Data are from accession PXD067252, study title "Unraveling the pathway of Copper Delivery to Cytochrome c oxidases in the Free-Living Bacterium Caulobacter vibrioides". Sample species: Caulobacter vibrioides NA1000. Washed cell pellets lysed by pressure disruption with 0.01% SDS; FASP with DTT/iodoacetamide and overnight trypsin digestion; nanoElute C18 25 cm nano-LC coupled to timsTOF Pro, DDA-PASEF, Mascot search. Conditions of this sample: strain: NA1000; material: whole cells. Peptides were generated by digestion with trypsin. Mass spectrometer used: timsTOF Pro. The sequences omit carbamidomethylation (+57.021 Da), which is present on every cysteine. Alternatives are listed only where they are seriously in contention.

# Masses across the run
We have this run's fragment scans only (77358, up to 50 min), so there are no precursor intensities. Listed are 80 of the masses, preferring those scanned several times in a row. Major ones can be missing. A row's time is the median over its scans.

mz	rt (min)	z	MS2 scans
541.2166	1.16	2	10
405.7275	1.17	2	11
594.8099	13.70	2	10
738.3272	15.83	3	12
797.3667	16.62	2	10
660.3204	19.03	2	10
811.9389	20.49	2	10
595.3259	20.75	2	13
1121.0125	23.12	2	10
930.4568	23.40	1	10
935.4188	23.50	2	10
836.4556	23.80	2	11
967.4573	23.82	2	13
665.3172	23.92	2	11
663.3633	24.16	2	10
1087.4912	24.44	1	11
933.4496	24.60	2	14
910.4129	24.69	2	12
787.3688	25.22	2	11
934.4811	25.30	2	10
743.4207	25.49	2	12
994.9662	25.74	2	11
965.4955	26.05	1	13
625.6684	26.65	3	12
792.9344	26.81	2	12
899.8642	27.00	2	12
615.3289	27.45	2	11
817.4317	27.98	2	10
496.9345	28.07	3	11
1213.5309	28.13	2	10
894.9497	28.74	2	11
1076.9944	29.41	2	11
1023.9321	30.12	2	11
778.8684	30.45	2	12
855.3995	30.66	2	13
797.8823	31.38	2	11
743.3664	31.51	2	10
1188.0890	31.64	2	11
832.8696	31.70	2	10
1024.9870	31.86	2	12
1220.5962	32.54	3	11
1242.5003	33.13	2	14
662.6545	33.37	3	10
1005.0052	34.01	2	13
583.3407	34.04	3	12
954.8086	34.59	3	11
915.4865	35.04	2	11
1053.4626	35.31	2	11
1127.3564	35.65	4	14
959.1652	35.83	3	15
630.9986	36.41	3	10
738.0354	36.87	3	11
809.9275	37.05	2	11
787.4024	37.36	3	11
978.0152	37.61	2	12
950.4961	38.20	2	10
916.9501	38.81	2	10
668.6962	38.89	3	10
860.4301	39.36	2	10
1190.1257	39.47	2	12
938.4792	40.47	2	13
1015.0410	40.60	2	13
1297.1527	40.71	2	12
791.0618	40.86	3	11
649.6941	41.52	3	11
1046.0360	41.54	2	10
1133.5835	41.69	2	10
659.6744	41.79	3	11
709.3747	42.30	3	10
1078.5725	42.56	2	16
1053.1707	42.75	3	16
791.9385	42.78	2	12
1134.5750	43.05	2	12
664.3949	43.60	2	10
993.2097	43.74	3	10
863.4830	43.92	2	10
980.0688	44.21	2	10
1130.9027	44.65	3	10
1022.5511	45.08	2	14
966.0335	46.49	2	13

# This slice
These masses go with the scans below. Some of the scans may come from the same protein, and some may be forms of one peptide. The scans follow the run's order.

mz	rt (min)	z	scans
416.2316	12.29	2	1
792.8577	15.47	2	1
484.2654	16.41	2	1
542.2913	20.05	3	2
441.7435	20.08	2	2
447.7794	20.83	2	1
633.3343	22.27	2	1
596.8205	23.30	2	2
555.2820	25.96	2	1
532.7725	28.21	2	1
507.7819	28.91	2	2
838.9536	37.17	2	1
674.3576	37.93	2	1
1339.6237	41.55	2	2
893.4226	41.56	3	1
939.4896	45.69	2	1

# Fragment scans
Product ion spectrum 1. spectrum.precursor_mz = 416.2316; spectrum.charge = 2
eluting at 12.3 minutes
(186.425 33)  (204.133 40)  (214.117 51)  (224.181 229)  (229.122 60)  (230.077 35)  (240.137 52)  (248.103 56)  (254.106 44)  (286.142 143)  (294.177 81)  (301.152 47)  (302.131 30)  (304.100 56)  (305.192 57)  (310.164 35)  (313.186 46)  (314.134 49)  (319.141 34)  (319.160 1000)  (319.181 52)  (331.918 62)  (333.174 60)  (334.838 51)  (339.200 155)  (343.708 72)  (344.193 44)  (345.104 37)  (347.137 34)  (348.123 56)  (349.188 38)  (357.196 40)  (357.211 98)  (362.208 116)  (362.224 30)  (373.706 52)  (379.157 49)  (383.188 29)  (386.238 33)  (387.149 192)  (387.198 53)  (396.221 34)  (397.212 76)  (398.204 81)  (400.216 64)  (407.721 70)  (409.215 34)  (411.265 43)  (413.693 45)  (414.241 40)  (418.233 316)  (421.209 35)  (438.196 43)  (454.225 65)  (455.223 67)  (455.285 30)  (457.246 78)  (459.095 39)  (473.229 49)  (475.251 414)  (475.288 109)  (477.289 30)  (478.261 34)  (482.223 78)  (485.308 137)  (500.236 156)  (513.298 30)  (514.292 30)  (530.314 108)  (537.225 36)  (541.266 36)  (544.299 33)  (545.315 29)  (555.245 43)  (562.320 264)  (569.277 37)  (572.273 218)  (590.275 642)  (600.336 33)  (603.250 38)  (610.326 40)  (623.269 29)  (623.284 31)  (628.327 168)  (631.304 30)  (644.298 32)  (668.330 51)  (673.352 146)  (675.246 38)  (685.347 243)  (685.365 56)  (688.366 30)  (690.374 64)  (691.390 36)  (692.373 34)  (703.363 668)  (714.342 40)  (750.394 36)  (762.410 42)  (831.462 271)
Rank 1: no peptide assigned

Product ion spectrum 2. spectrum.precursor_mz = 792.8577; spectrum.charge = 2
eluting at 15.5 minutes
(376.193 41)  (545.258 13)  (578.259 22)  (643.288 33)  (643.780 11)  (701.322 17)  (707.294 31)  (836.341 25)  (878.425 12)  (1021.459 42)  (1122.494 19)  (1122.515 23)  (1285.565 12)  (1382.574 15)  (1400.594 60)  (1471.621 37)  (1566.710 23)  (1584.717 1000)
Rank 1: IADYTGKEESDGSGR
ID confidence: confident
Fragment annotation: 376.19 y4, 578.26 y6, 643.29 y12++, 707.29 y7, 836.34 y8, 878.43 b8, 1021.46 y10, 1122.49 y11, 1285.57 y12, 1382.57 y13-H2O, 1400.59 y13, 1471.62 y14, 1584.72 precursor

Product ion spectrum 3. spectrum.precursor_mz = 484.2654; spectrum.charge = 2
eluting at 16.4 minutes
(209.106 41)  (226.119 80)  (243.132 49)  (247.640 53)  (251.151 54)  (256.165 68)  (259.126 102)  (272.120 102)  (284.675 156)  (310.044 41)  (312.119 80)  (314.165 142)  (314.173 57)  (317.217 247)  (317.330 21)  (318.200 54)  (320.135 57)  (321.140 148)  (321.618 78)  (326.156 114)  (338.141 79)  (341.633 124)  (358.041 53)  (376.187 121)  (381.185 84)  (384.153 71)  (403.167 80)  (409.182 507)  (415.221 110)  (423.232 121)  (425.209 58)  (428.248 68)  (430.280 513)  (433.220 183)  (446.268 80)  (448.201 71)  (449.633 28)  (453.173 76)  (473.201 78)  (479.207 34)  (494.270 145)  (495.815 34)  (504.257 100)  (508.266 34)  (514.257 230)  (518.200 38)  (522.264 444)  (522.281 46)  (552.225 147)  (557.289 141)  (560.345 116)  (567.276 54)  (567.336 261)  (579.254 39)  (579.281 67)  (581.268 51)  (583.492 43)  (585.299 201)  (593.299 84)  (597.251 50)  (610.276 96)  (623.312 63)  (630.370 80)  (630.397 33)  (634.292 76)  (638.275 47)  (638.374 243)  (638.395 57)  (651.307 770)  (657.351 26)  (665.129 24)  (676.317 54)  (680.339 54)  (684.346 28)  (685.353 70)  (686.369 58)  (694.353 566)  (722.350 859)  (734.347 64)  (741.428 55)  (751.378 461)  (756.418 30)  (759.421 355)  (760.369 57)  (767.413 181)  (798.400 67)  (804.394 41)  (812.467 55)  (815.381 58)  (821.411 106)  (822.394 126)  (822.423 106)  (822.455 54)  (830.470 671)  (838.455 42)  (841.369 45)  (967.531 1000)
Rank 1: HAEAIEAVK
ID confidence: confident
Fragment annotation: 209.11 b2, 317.22 y3, 320.14 b3-H2O, 326.16 b6++, 338.14 b3, 381.19 a4, 409.18 b4, 428.25 y4-H2O, 446.27 y4, 494.27 a5, 504.26 b5-H2O, 522.26 b5, 623.31 a6, 630.37 y6, 651.31 b6, 694.35 a7, 722.35 b7, 741.43 y7-H2O, 759.42 y7, 812.47 y8-H2O, 821.41 b8, 830.47 y8

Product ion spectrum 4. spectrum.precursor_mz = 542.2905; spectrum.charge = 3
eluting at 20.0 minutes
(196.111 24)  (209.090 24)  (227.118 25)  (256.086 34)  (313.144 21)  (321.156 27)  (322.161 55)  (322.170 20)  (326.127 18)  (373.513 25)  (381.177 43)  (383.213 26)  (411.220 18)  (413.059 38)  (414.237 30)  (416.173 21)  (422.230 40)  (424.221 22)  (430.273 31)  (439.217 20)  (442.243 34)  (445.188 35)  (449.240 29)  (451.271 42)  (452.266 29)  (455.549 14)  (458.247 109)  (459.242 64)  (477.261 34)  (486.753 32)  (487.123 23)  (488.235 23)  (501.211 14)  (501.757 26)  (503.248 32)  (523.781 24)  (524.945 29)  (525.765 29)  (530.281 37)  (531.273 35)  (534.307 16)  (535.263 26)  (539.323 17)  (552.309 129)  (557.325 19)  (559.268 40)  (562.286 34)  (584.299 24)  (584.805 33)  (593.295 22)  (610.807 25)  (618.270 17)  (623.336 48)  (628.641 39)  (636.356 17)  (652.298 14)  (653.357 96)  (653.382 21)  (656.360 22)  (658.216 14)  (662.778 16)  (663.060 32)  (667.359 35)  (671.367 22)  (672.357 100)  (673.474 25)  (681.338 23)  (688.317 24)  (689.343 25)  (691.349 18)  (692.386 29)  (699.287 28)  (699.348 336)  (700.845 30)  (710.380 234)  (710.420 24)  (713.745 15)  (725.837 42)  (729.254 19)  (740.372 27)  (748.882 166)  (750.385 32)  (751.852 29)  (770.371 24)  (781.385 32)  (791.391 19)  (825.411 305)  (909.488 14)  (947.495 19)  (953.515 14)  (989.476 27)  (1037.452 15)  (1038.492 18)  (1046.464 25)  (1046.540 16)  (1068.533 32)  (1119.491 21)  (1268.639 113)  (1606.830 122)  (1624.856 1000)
Rank 1: KVTQGASLM(ox)AVSAFAK
ID confidence: unlikely
Fragment annotation: 477.26 y9++, 584.81 y12++, 667.36 y14-CH4SO++, 672.36 b7, 699.35 y14++, 740.37 y15-NH3++, 748.88 y15++, 953.52 y9, 1624.86 precursor

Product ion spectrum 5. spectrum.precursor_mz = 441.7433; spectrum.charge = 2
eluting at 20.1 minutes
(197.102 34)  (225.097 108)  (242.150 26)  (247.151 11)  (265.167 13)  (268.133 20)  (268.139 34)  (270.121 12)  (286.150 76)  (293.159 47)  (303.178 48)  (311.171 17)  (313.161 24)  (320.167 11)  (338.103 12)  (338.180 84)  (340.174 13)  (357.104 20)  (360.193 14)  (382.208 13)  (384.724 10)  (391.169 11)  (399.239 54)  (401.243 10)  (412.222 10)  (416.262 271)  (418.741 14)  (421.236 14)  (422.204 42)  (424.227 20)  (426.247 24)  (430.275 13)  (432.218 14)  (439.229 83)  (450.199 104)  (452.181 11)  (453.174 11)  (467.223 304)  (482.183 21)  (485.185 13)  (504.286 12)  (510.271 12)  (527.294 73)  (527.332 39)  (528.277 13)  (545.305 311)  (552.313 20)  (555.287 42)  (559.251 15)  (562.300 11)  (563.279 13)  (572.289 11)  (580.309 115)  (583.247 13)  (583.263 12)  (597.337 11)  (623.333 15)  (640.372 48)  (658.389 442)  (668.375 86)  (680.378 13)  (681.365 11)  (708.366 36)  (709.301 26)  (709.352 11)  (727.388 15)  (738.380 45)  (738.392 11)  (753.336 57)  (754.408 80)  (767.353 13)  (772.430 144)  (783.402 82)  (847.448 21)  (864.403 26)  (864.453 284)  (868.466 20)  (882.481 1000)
Rank 1: unidentified

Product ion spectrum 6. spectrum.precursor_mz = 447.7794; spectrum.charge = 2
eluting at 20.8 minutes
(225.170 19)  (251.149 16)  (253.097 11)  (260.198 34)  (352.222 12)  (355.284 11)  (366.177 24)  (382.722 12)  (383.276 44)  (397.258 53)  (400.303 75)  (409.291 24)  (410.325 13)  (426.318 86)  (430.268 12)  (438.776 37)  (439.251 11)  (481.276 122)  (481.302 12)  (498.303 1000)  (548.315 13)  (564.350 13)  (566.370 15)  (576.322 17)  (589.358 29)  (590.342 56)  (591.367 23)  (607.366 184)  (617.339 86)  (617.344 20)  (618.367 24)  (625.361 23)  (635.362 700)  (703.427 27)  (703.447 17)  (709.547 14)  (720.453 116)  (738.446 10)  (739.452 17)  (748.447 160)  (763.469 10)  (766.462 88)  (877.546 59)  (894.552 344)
Rank 1: RLLDHLK
ID confidence: possible
Next best: RLLDHIK - possible
These differ only by I and L, which have the same mass.
Fragment annotation, taking the likeliest candidate: 251.15 HL internal, 260.20 y2, 355.28 a3, 366.18 LDH internal, 383.28 b3, 397.26 y3, 438.78 precursor-H2O++, 481.28 b4-NH3, 498.30 b4, 607.37 y5-H2O, 617.34 b5-H2O, 625.36 y5, 635.36 b5, 720.45 a6, 738.45 y6, 748.45 b6, 894.55 precursor

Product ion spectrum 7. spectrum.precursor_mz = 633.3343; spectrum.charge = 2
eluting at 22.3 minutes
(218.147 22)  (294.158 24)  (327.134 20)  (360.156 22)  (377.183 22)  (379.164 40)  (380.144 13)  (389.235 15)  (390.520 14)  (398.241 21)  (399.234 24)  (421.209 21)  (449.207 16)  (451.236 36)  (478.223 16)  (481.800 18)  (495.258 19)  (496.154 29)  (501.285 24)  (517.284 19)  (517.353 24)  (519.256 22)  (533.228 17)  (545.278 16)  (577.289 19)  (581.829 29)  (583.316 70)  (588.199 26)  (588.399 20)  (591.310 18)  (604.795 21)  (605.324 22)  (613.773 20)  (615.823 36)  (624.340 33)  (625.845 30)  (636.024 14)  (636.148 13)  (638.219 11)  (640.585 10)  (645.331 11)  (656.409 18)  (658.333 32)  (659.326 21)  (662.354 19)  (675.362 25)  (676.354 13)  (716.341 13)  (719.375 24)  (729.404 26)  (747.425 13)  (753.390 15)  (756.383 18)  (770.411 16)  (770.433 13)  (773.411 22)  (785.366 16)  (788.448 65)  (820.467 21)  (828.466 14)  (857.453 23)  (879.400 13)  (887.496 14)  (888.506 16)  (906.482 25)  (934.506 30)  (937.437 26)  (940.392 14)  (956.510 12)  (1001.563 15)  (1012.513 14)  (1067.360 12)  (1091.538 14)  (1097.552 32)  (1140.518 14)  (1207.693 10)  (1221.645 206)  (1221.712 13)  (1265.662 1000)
Rank 1: TYNVLASEGRR
ID confidence: probable
Fragment annotation: 379.16 b3, 478.22 b4, 501.29 y9++, 517.28 y4, 591.31 b5, 624.34 precursor-H2O++, 645.33 b6-NH3, 658.33 y6-NH3, 662.35 b6, 675.36 y6, 770.43 y7-H2O, 788.45 y7, 887.50 y8, 1001.56 y9, 1091.54 b10, 1265.66 precursor

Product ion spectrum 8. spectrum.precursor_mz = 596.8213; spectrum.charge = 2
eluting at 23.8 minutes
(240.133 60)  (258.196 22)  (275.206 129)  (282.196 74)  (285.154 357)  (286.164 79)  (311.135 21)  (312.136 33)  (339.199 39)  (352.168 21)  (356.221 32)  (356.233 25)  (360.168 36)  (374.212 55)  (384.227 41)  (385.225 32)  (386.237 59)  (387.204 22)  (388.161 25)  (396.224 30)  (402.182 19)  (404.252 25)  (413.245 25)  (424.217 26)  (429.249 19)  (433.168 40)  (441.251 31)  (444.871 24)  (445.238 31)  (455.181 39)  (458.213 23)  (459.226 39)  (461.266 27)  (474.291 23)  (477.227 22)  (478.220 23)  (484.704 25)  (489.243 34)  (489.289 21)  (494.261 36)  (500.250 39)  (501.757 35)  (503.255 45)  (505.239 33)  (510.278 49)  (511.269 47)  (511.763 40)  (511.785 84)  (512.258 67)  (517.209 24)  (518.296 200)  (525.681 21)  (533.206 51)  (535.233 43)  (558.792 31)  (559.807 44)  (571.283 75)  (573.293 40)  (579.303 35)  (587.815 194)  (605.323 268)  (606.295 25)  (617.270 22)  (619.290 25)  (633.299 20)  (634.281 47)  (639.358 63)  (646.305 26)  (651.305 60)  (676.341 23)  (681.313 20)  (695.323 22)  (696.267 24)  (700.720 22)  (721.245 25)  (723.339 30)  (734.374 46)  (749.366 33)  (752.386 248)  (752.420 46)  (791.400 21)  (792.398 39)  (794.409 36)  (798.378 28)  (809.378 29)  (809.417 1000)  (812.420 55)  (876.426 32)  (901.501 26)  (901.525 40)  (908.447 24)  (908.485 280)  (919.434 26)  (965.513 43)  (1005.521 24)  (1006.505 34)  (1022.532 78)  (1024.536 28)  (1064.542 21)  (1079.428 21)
Rank 1: GLNVGFSGGEKK
ID confidence: confident
Fragment annotation: 275.21 y2, 285.15 b3, 384.23 b4, 386.24 y3-H2O, 404.25 y3, 424.22 b5-NH3, 441.25 b5, 461.27 y4, 503.26 y10-NH3++, 511.76 y10++, 518.30 y5, 559.81 y11-NH3++, 571.28 b6-NH3, 587.82 precursor-H2O++, 605.32 y6, 734.37 y7-H2O, 752.39 y7, 791.40 y8-H2O, 792.40 y8-NH3, 809.42 y8, 908.49 y9, 1022.53 y10

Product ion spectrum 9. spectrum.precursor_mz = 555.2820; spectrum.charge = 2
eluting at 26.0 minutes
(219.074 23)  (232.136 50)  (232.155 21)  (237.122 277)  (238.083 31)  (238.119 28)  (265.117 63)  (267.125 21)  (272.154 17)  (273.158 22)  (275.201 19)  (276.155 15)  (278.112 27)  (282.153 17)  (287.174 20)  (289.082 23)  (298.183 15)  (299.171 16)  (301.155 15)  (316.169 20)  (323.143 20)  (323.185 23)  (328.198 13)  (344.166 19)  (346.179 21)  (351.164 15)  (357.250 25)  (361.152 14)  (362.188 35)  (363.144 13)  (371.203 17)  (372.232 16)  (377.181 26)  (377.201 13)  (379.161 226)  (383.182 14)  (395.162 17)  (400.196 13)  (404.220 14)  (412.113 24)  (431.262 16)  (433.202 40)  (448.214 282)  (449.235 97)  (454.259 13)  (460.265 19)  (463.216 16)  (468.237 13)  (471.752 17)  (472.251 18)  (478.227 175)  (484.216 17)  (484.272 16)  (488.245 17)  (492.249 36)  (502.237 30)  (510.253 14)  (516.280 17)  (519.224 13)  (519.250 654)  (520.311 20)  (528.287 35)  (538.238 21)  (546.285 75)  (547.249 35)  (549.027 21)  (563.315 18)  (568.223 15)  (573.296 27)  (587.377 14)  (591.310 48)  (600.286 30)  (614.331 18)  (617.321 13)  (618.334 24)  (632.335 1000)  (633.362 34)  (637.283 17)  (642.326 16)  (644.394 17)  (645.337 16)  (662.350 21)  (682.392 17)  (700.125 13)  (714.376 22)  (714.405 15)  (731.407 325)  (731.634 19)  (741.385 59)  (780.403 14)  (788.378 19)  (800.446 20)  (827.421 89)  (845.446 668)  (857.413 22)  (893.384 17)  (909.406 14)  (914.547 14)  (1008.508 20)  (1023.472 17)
Compared with scan 7, this peptide measures about 156.10 Da lighter. Recurring here: that scan's b3, b4, b5 and b6. Moved by the same mass: scan 7's y6 to 519.25 (y5 here), y7 to 632.34 (y6 here), y8 to 731.41 (y7 here), y9 to 845.45 (y8 here).
Rank 1: TYNVLASEGR
ID confidence: confident
Fragment annotation: 232.14 y2, 237.12 a2, 265.12 b2, 278.11 YN internal, 351.16 a3, 361.15 b3-H2O, 377.18 YNV internal, 379.16 b3, 448.21 y4, 478.23 b4, 519.25 y5, 563.32 a5, 573.30 b5-H2O, 591.31 b5, 614.33 y6-H2O, 632.34 y6, 662.35 b6, 714.38 y7-NH3, 731.41 y7, 845.45 y8, 1008.51 y9

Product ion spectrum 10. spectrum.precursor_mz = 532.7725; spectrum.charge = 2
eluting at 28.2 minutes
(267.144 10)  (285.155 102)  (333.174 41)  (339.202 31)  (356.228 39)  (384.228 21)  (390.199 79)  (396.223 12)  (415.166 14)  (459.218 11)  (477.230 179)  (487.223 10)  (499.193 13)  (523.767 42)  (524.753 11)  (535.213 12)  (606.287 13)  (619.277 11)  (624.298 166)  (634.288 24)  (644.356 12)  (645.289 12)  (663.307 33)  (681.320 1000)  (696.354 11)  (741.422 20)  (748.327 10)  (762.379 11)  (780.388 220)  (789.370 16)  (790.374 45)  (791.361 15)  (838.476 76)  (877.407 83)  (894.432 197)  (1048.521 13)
Compared with scan 8, this peptide measures about 128.10 Da lighter. Recurring here: that scan's b3 and b4. Shifted by that mass: scan 8's y4 to 333.17 (y3 here), y5 to 390.20 (y4 here), y6 to 477.23 (y5 here), y7 to 624.30 (y6 here), y8 to 681.32 (y7 here).
Rank 1: GLNVGFSGGEK
ID confidence: confident
Fragment annotation: 267.14 b3-H2O, 285.16 b3, 333.17 y3, 356.23 a4, 384.23 b4, 390.20 y4, 459.22 y5-H2O, 477.23 y5, 523.77 precursor-H2O++, 606.29 y6-H2O, 624.30 y6, 663.31 y7-H2O, 681.32 y7, 762.38 y8-H2O, 780.39 y8, 877.41 y9-NH3, 894.43 y9

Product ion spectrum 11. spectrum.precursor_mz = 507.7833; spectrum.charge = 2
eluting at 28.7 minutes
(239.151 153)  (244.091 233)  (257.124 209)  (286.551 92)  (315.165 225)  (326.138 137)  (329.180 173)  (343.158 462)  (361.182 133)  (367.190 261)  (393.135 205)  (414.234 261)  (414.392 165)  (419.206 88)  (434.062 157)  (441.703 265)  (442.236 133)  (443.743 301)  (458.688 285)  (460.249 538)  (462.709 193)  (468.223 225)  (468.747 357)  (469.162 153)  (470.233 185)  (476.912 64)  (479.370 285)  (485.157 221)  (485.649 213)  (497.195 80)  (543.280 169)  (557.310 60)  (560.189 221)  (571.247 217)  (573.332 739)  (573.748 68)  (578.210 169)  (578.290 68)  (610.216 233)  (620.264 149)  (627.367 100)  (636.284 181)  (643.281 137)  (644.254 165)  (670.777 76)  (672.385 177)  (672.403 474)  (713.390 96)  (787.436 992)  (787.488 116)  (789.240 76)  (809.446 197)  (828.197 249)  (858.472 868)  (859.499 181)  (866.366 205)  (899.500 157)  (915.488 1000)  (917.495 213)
Rank 1: VGADVLVADR
ID confidence: confident
Fragment annotation: 244.09 GAD internal, 315.17 a4, 343.16 b4, 361.18 y3, 414.23 a5, 442.24 b5, 460.25 y4, 573.33 y5, 672.40 y6, 787.44 y7, 858.47 y8, 915.49 y9

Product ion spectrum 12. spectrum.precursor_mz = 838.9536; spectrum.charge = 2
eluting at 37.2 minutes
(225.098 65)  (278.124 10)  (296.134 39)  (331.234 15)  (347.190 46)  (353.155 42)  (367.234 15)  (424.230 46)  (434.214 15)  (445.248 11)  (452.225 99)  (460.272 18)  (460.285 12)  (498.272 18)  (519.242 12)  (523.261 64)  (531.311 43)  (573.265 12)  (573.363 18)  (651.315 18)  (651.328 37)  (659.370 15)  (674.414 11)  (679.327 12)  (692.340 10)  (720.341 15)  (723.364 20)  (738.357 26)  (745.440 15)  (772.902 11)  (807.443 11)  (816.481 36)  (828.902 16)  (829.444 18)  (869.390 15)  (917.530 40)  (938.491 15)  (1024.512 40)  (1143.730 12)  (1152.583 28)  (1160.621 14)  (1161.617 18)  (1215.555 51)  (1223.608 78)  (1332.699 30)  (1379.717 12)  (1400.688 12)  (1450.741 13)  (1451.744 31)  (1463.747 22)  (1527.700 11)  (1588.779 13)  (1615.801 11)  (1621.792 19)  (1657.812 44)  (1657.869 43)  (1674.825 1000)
Rank 1: none found
Some peaks fit a peptide that may have been co-isolated: SHAGVAQSMFQALAEK (2+), giving 225.10 b2, 296.13 b3, 347.19 y3, 353.16 b4, 452.23 b5, 523.26 b6, 531.31 y5, 659.37 y6, 738.36 b8, 869.39 b9, 1024.51 y9, 1215.56 b12, 1223.61 y11, 1450.74 y14

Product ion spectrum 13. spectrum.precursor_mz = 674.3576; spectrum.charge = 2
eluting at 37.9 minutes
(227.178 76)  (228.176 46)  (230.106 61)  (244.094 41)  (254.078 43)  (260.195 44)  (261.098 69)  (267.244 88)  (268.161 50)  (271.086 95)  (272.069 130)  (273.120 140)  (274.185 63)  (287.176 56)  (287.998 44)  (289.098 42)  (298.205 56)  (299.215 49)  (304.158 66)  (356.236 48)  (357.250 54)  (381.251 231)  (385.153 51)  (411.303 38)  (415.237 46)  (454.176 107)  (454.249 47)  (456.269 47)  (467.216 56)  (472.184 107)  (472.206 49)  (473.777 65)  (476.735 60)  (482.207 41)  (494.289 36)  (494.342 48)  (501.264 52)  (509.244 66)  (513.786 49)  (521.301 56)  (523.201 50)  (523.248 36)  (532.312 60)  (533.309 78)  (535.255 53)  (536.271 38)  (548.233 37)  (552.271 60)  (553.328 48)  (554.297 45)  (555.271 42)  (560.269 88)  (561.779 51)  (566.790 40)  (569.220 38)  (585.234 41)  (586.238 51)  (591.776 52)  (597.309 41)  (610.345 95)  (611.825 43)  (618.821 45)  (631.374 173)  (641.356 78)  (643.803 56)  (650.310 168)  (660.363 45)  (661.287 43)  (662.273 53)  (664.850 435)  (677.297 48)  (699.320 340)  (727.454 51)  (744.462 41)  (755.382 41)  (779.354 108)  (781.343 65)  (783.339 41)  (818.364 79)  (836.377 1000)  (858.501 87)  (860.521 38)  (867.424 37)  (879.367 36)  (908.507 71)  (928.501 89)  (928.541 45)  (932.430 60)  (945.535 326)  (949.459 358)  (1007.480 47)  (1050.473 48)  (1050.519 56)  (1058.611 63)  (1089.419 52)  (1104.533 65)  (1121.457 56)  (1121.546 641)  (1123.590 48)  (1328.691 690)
Rank 1: no reliable match

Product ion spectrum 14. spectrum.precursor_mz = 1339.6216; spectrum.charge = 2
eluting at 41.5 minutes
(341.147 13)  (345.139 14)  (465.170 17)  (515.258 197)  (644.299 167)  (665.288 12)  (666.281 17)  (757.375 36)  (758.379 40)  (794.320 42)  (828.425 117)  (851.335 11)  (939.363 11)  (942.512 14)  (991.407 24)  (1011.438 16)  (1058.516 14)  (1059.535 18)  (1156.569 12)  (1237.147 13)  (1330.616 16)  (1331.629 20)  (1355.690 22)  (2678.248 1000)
Rank 1: DGYEVTEGSASLNGEDLLALEPNER
ID confidence: probable
Fragment annotation: 341.15 EPN internal, 345.14 EGSA internal, 465.17 b4, 515.26 y4, 644.30 y5, 665.29 b6, 757.38 y6, 794.32 b7, 828.43 y7, 851.34 b8, 991.41 b10-H2O, 1330.62 precursor-H2O++, 1355.69 y12, 2678.25 precursor

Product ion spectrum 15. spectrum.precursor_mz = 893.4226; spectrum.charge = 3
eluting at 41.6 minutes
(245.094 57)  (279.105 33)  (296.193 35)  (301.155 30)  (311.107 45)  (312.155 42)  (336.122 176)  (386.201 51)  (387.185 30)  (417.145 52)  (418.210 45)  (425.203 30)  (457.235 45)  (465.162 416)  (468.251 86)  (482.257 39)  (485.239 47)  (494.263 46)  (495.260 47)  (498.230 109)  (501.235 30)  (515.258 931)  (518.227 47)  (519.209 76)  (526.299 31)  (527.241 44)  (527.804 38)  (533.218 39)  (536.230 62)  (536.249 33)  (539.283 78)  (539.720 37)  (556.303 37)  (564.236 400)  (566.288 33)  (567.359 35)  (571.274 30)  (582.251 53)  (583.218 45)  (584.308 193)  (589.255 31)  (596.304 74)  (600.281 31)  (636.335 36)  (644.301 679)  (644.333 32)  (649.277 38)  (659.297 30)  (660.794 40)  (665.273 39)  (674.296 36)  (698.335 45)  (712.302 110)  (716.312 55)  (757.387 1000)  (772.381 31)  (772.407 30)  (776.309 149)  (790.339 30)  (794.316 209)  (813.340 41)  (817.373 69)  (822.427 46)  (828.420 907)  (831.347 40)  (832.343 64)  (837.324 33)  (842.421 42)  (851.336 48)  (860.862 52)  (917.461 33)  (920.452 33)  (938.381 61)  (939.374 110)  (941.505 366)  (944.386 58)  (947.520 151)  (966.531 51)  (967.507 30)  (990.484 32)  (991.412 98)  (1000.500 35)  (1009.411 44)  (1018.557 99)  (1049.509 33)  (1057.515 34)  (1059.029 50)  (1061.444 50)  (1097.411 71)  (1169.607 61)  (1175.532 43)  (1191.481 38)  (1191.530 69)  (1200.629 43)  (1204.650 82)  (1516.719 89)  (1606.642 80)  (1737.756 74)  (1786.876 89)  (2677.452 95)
The same neutral mass as scan 14, in a different charge state and at about the same time. Recurring here: scan 14's b4, b6, b7, b8, y4, y5, y6 and y7.
Rank 1: DGYEVTEGSASLNGEDLLALEPNER
ID confidence: confident
Fragment annotation: 336.12 b3, 386.20 ASLN internal, 387.19 VTEG internal, 418.21 y3, 465.16 b4, 498.23 y4-NH3, 515.26 y4, 527.80 y9++, 564.24 b5, 644.30 y5, 665.27 b6, 757.39 y6, 776.31 b7-H2O, 794.32 b7, 828.42 y7, 851.34 b8, 938.38 b9, 941.51 y8, 991.41 b10-H2O, 1009.41 b10, 1049.51 y20-NH3++, 1169.61 y10, 1191.53 b12-H2O, 1606.64 b16-H2O, 1737.76 b17

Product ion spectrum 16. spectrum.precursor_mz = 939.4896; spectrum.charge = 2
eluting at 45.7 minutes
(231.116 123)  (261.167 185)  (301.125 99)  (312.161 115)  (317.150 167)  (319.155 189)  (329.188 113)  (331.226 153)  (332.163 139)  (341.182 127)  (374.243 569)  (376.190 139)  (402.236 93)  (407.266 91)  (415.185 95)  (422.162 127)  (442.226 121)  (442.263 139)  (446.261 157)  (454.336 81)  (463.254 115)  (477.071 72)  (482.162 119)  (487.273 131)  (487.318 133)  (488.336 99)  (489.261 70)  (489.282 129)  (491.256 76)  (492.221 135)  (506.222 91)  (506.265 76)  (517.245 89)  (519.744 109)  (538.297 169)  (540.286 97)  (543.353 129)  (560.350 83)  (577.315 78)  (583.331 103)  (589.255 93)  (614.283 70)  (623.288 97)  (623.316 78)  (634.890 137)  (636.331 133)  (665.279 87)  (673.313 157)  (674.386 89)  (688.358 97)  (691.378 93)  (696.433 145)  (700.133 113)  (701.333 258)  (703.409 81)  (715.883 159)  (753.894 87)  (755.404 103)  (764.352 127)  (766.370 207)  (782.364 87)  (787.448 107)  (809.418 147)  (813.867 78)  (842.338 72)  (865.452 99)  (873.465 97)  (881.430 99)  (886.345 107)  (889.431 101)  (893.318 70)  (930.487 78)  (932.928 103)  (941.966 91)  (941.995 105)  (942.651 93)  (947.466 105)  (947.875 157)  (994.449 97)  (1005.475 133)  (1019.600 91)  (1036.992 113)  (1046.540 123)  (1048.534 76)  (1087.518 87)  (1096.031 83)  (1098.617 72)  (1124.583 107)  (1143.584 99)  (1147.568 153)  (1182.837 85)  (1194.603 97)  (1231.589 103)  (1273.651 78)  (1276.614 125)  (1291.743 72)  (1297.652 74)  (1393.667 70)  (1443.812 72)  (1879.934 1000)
Rank 1: FLILDETDSGLDIDALK
ID confidence: probable
Fragment annotation: 331.23 y3, 374.24 b3, 446.26 y4, 487.32 b4, 787.45 y7, 809.42 y15++, 930.49 precursor-H2O++, 947.47 b8, 1046.54 y10, 1147.57 y11, 1276.61 y12

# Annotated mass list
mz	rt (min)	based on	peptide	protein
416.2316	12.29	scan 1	no label	-
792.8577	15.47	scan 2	IADYTGKEESDGSGR	hfaB
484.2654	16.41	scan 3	HAEAIEAVK	GntR-family transcriptional regulator (A0A0H3CBW0)
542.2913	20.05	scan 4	KVTQGASLM(ox)AVSAFAK (only a guess)	hfaB, if the peptide is right
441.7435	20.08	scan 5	no label	-
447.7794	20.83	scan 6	RLLDHLK (I or L uncertain)	sufC
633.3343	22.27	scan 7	TYNVLASEGRR	Mth938-like membrane protein (A0A0H3C8W3)
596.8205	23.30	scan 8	GLNVGFSGGEKK	sufC
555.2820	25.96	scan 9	TYNVLASEGR	Mth938-like membrane protein (A0A0H3C8W3)
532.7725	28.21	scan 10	GLNVGFSGGEK	sufC
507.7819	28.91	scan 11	VGADVLVADR	GntR-family transcriptional regulator (A0A0H3CBW0)
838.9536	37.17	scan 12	no label	-
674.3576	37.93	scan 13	no label	-
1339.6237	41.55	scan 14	DGYEVTEGSASLNGEDLLALEPNER	sufC
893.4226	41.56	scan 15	DGYEVTEGSASLNGEDLLALEPNER	sufC
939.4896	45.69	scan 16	FLILDETDSGLDIDALK	sufC

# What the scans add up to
- Scans 3 and 11: 2 peptides of GntR-family transcriptional regulator (CCNA_03244, A0A0H3CBW0). These scans cover residues 175-193 of its 223 residues.
- Scans 6, 8, 10, 14, 15 and 16: 5 peptides of ATP-dependent transporter SufC (sufC, A0A0H3C8K7). These scans cover residues 51-75, 141-152, 166-182 and 206-212 of its 249 residues.
- Scans 7 and 9: 2 peptides of Mth938-like membrane protein (CCNA_02068, A0A0H3C8W3). These scans cover residues 99-109 of its 117 residues.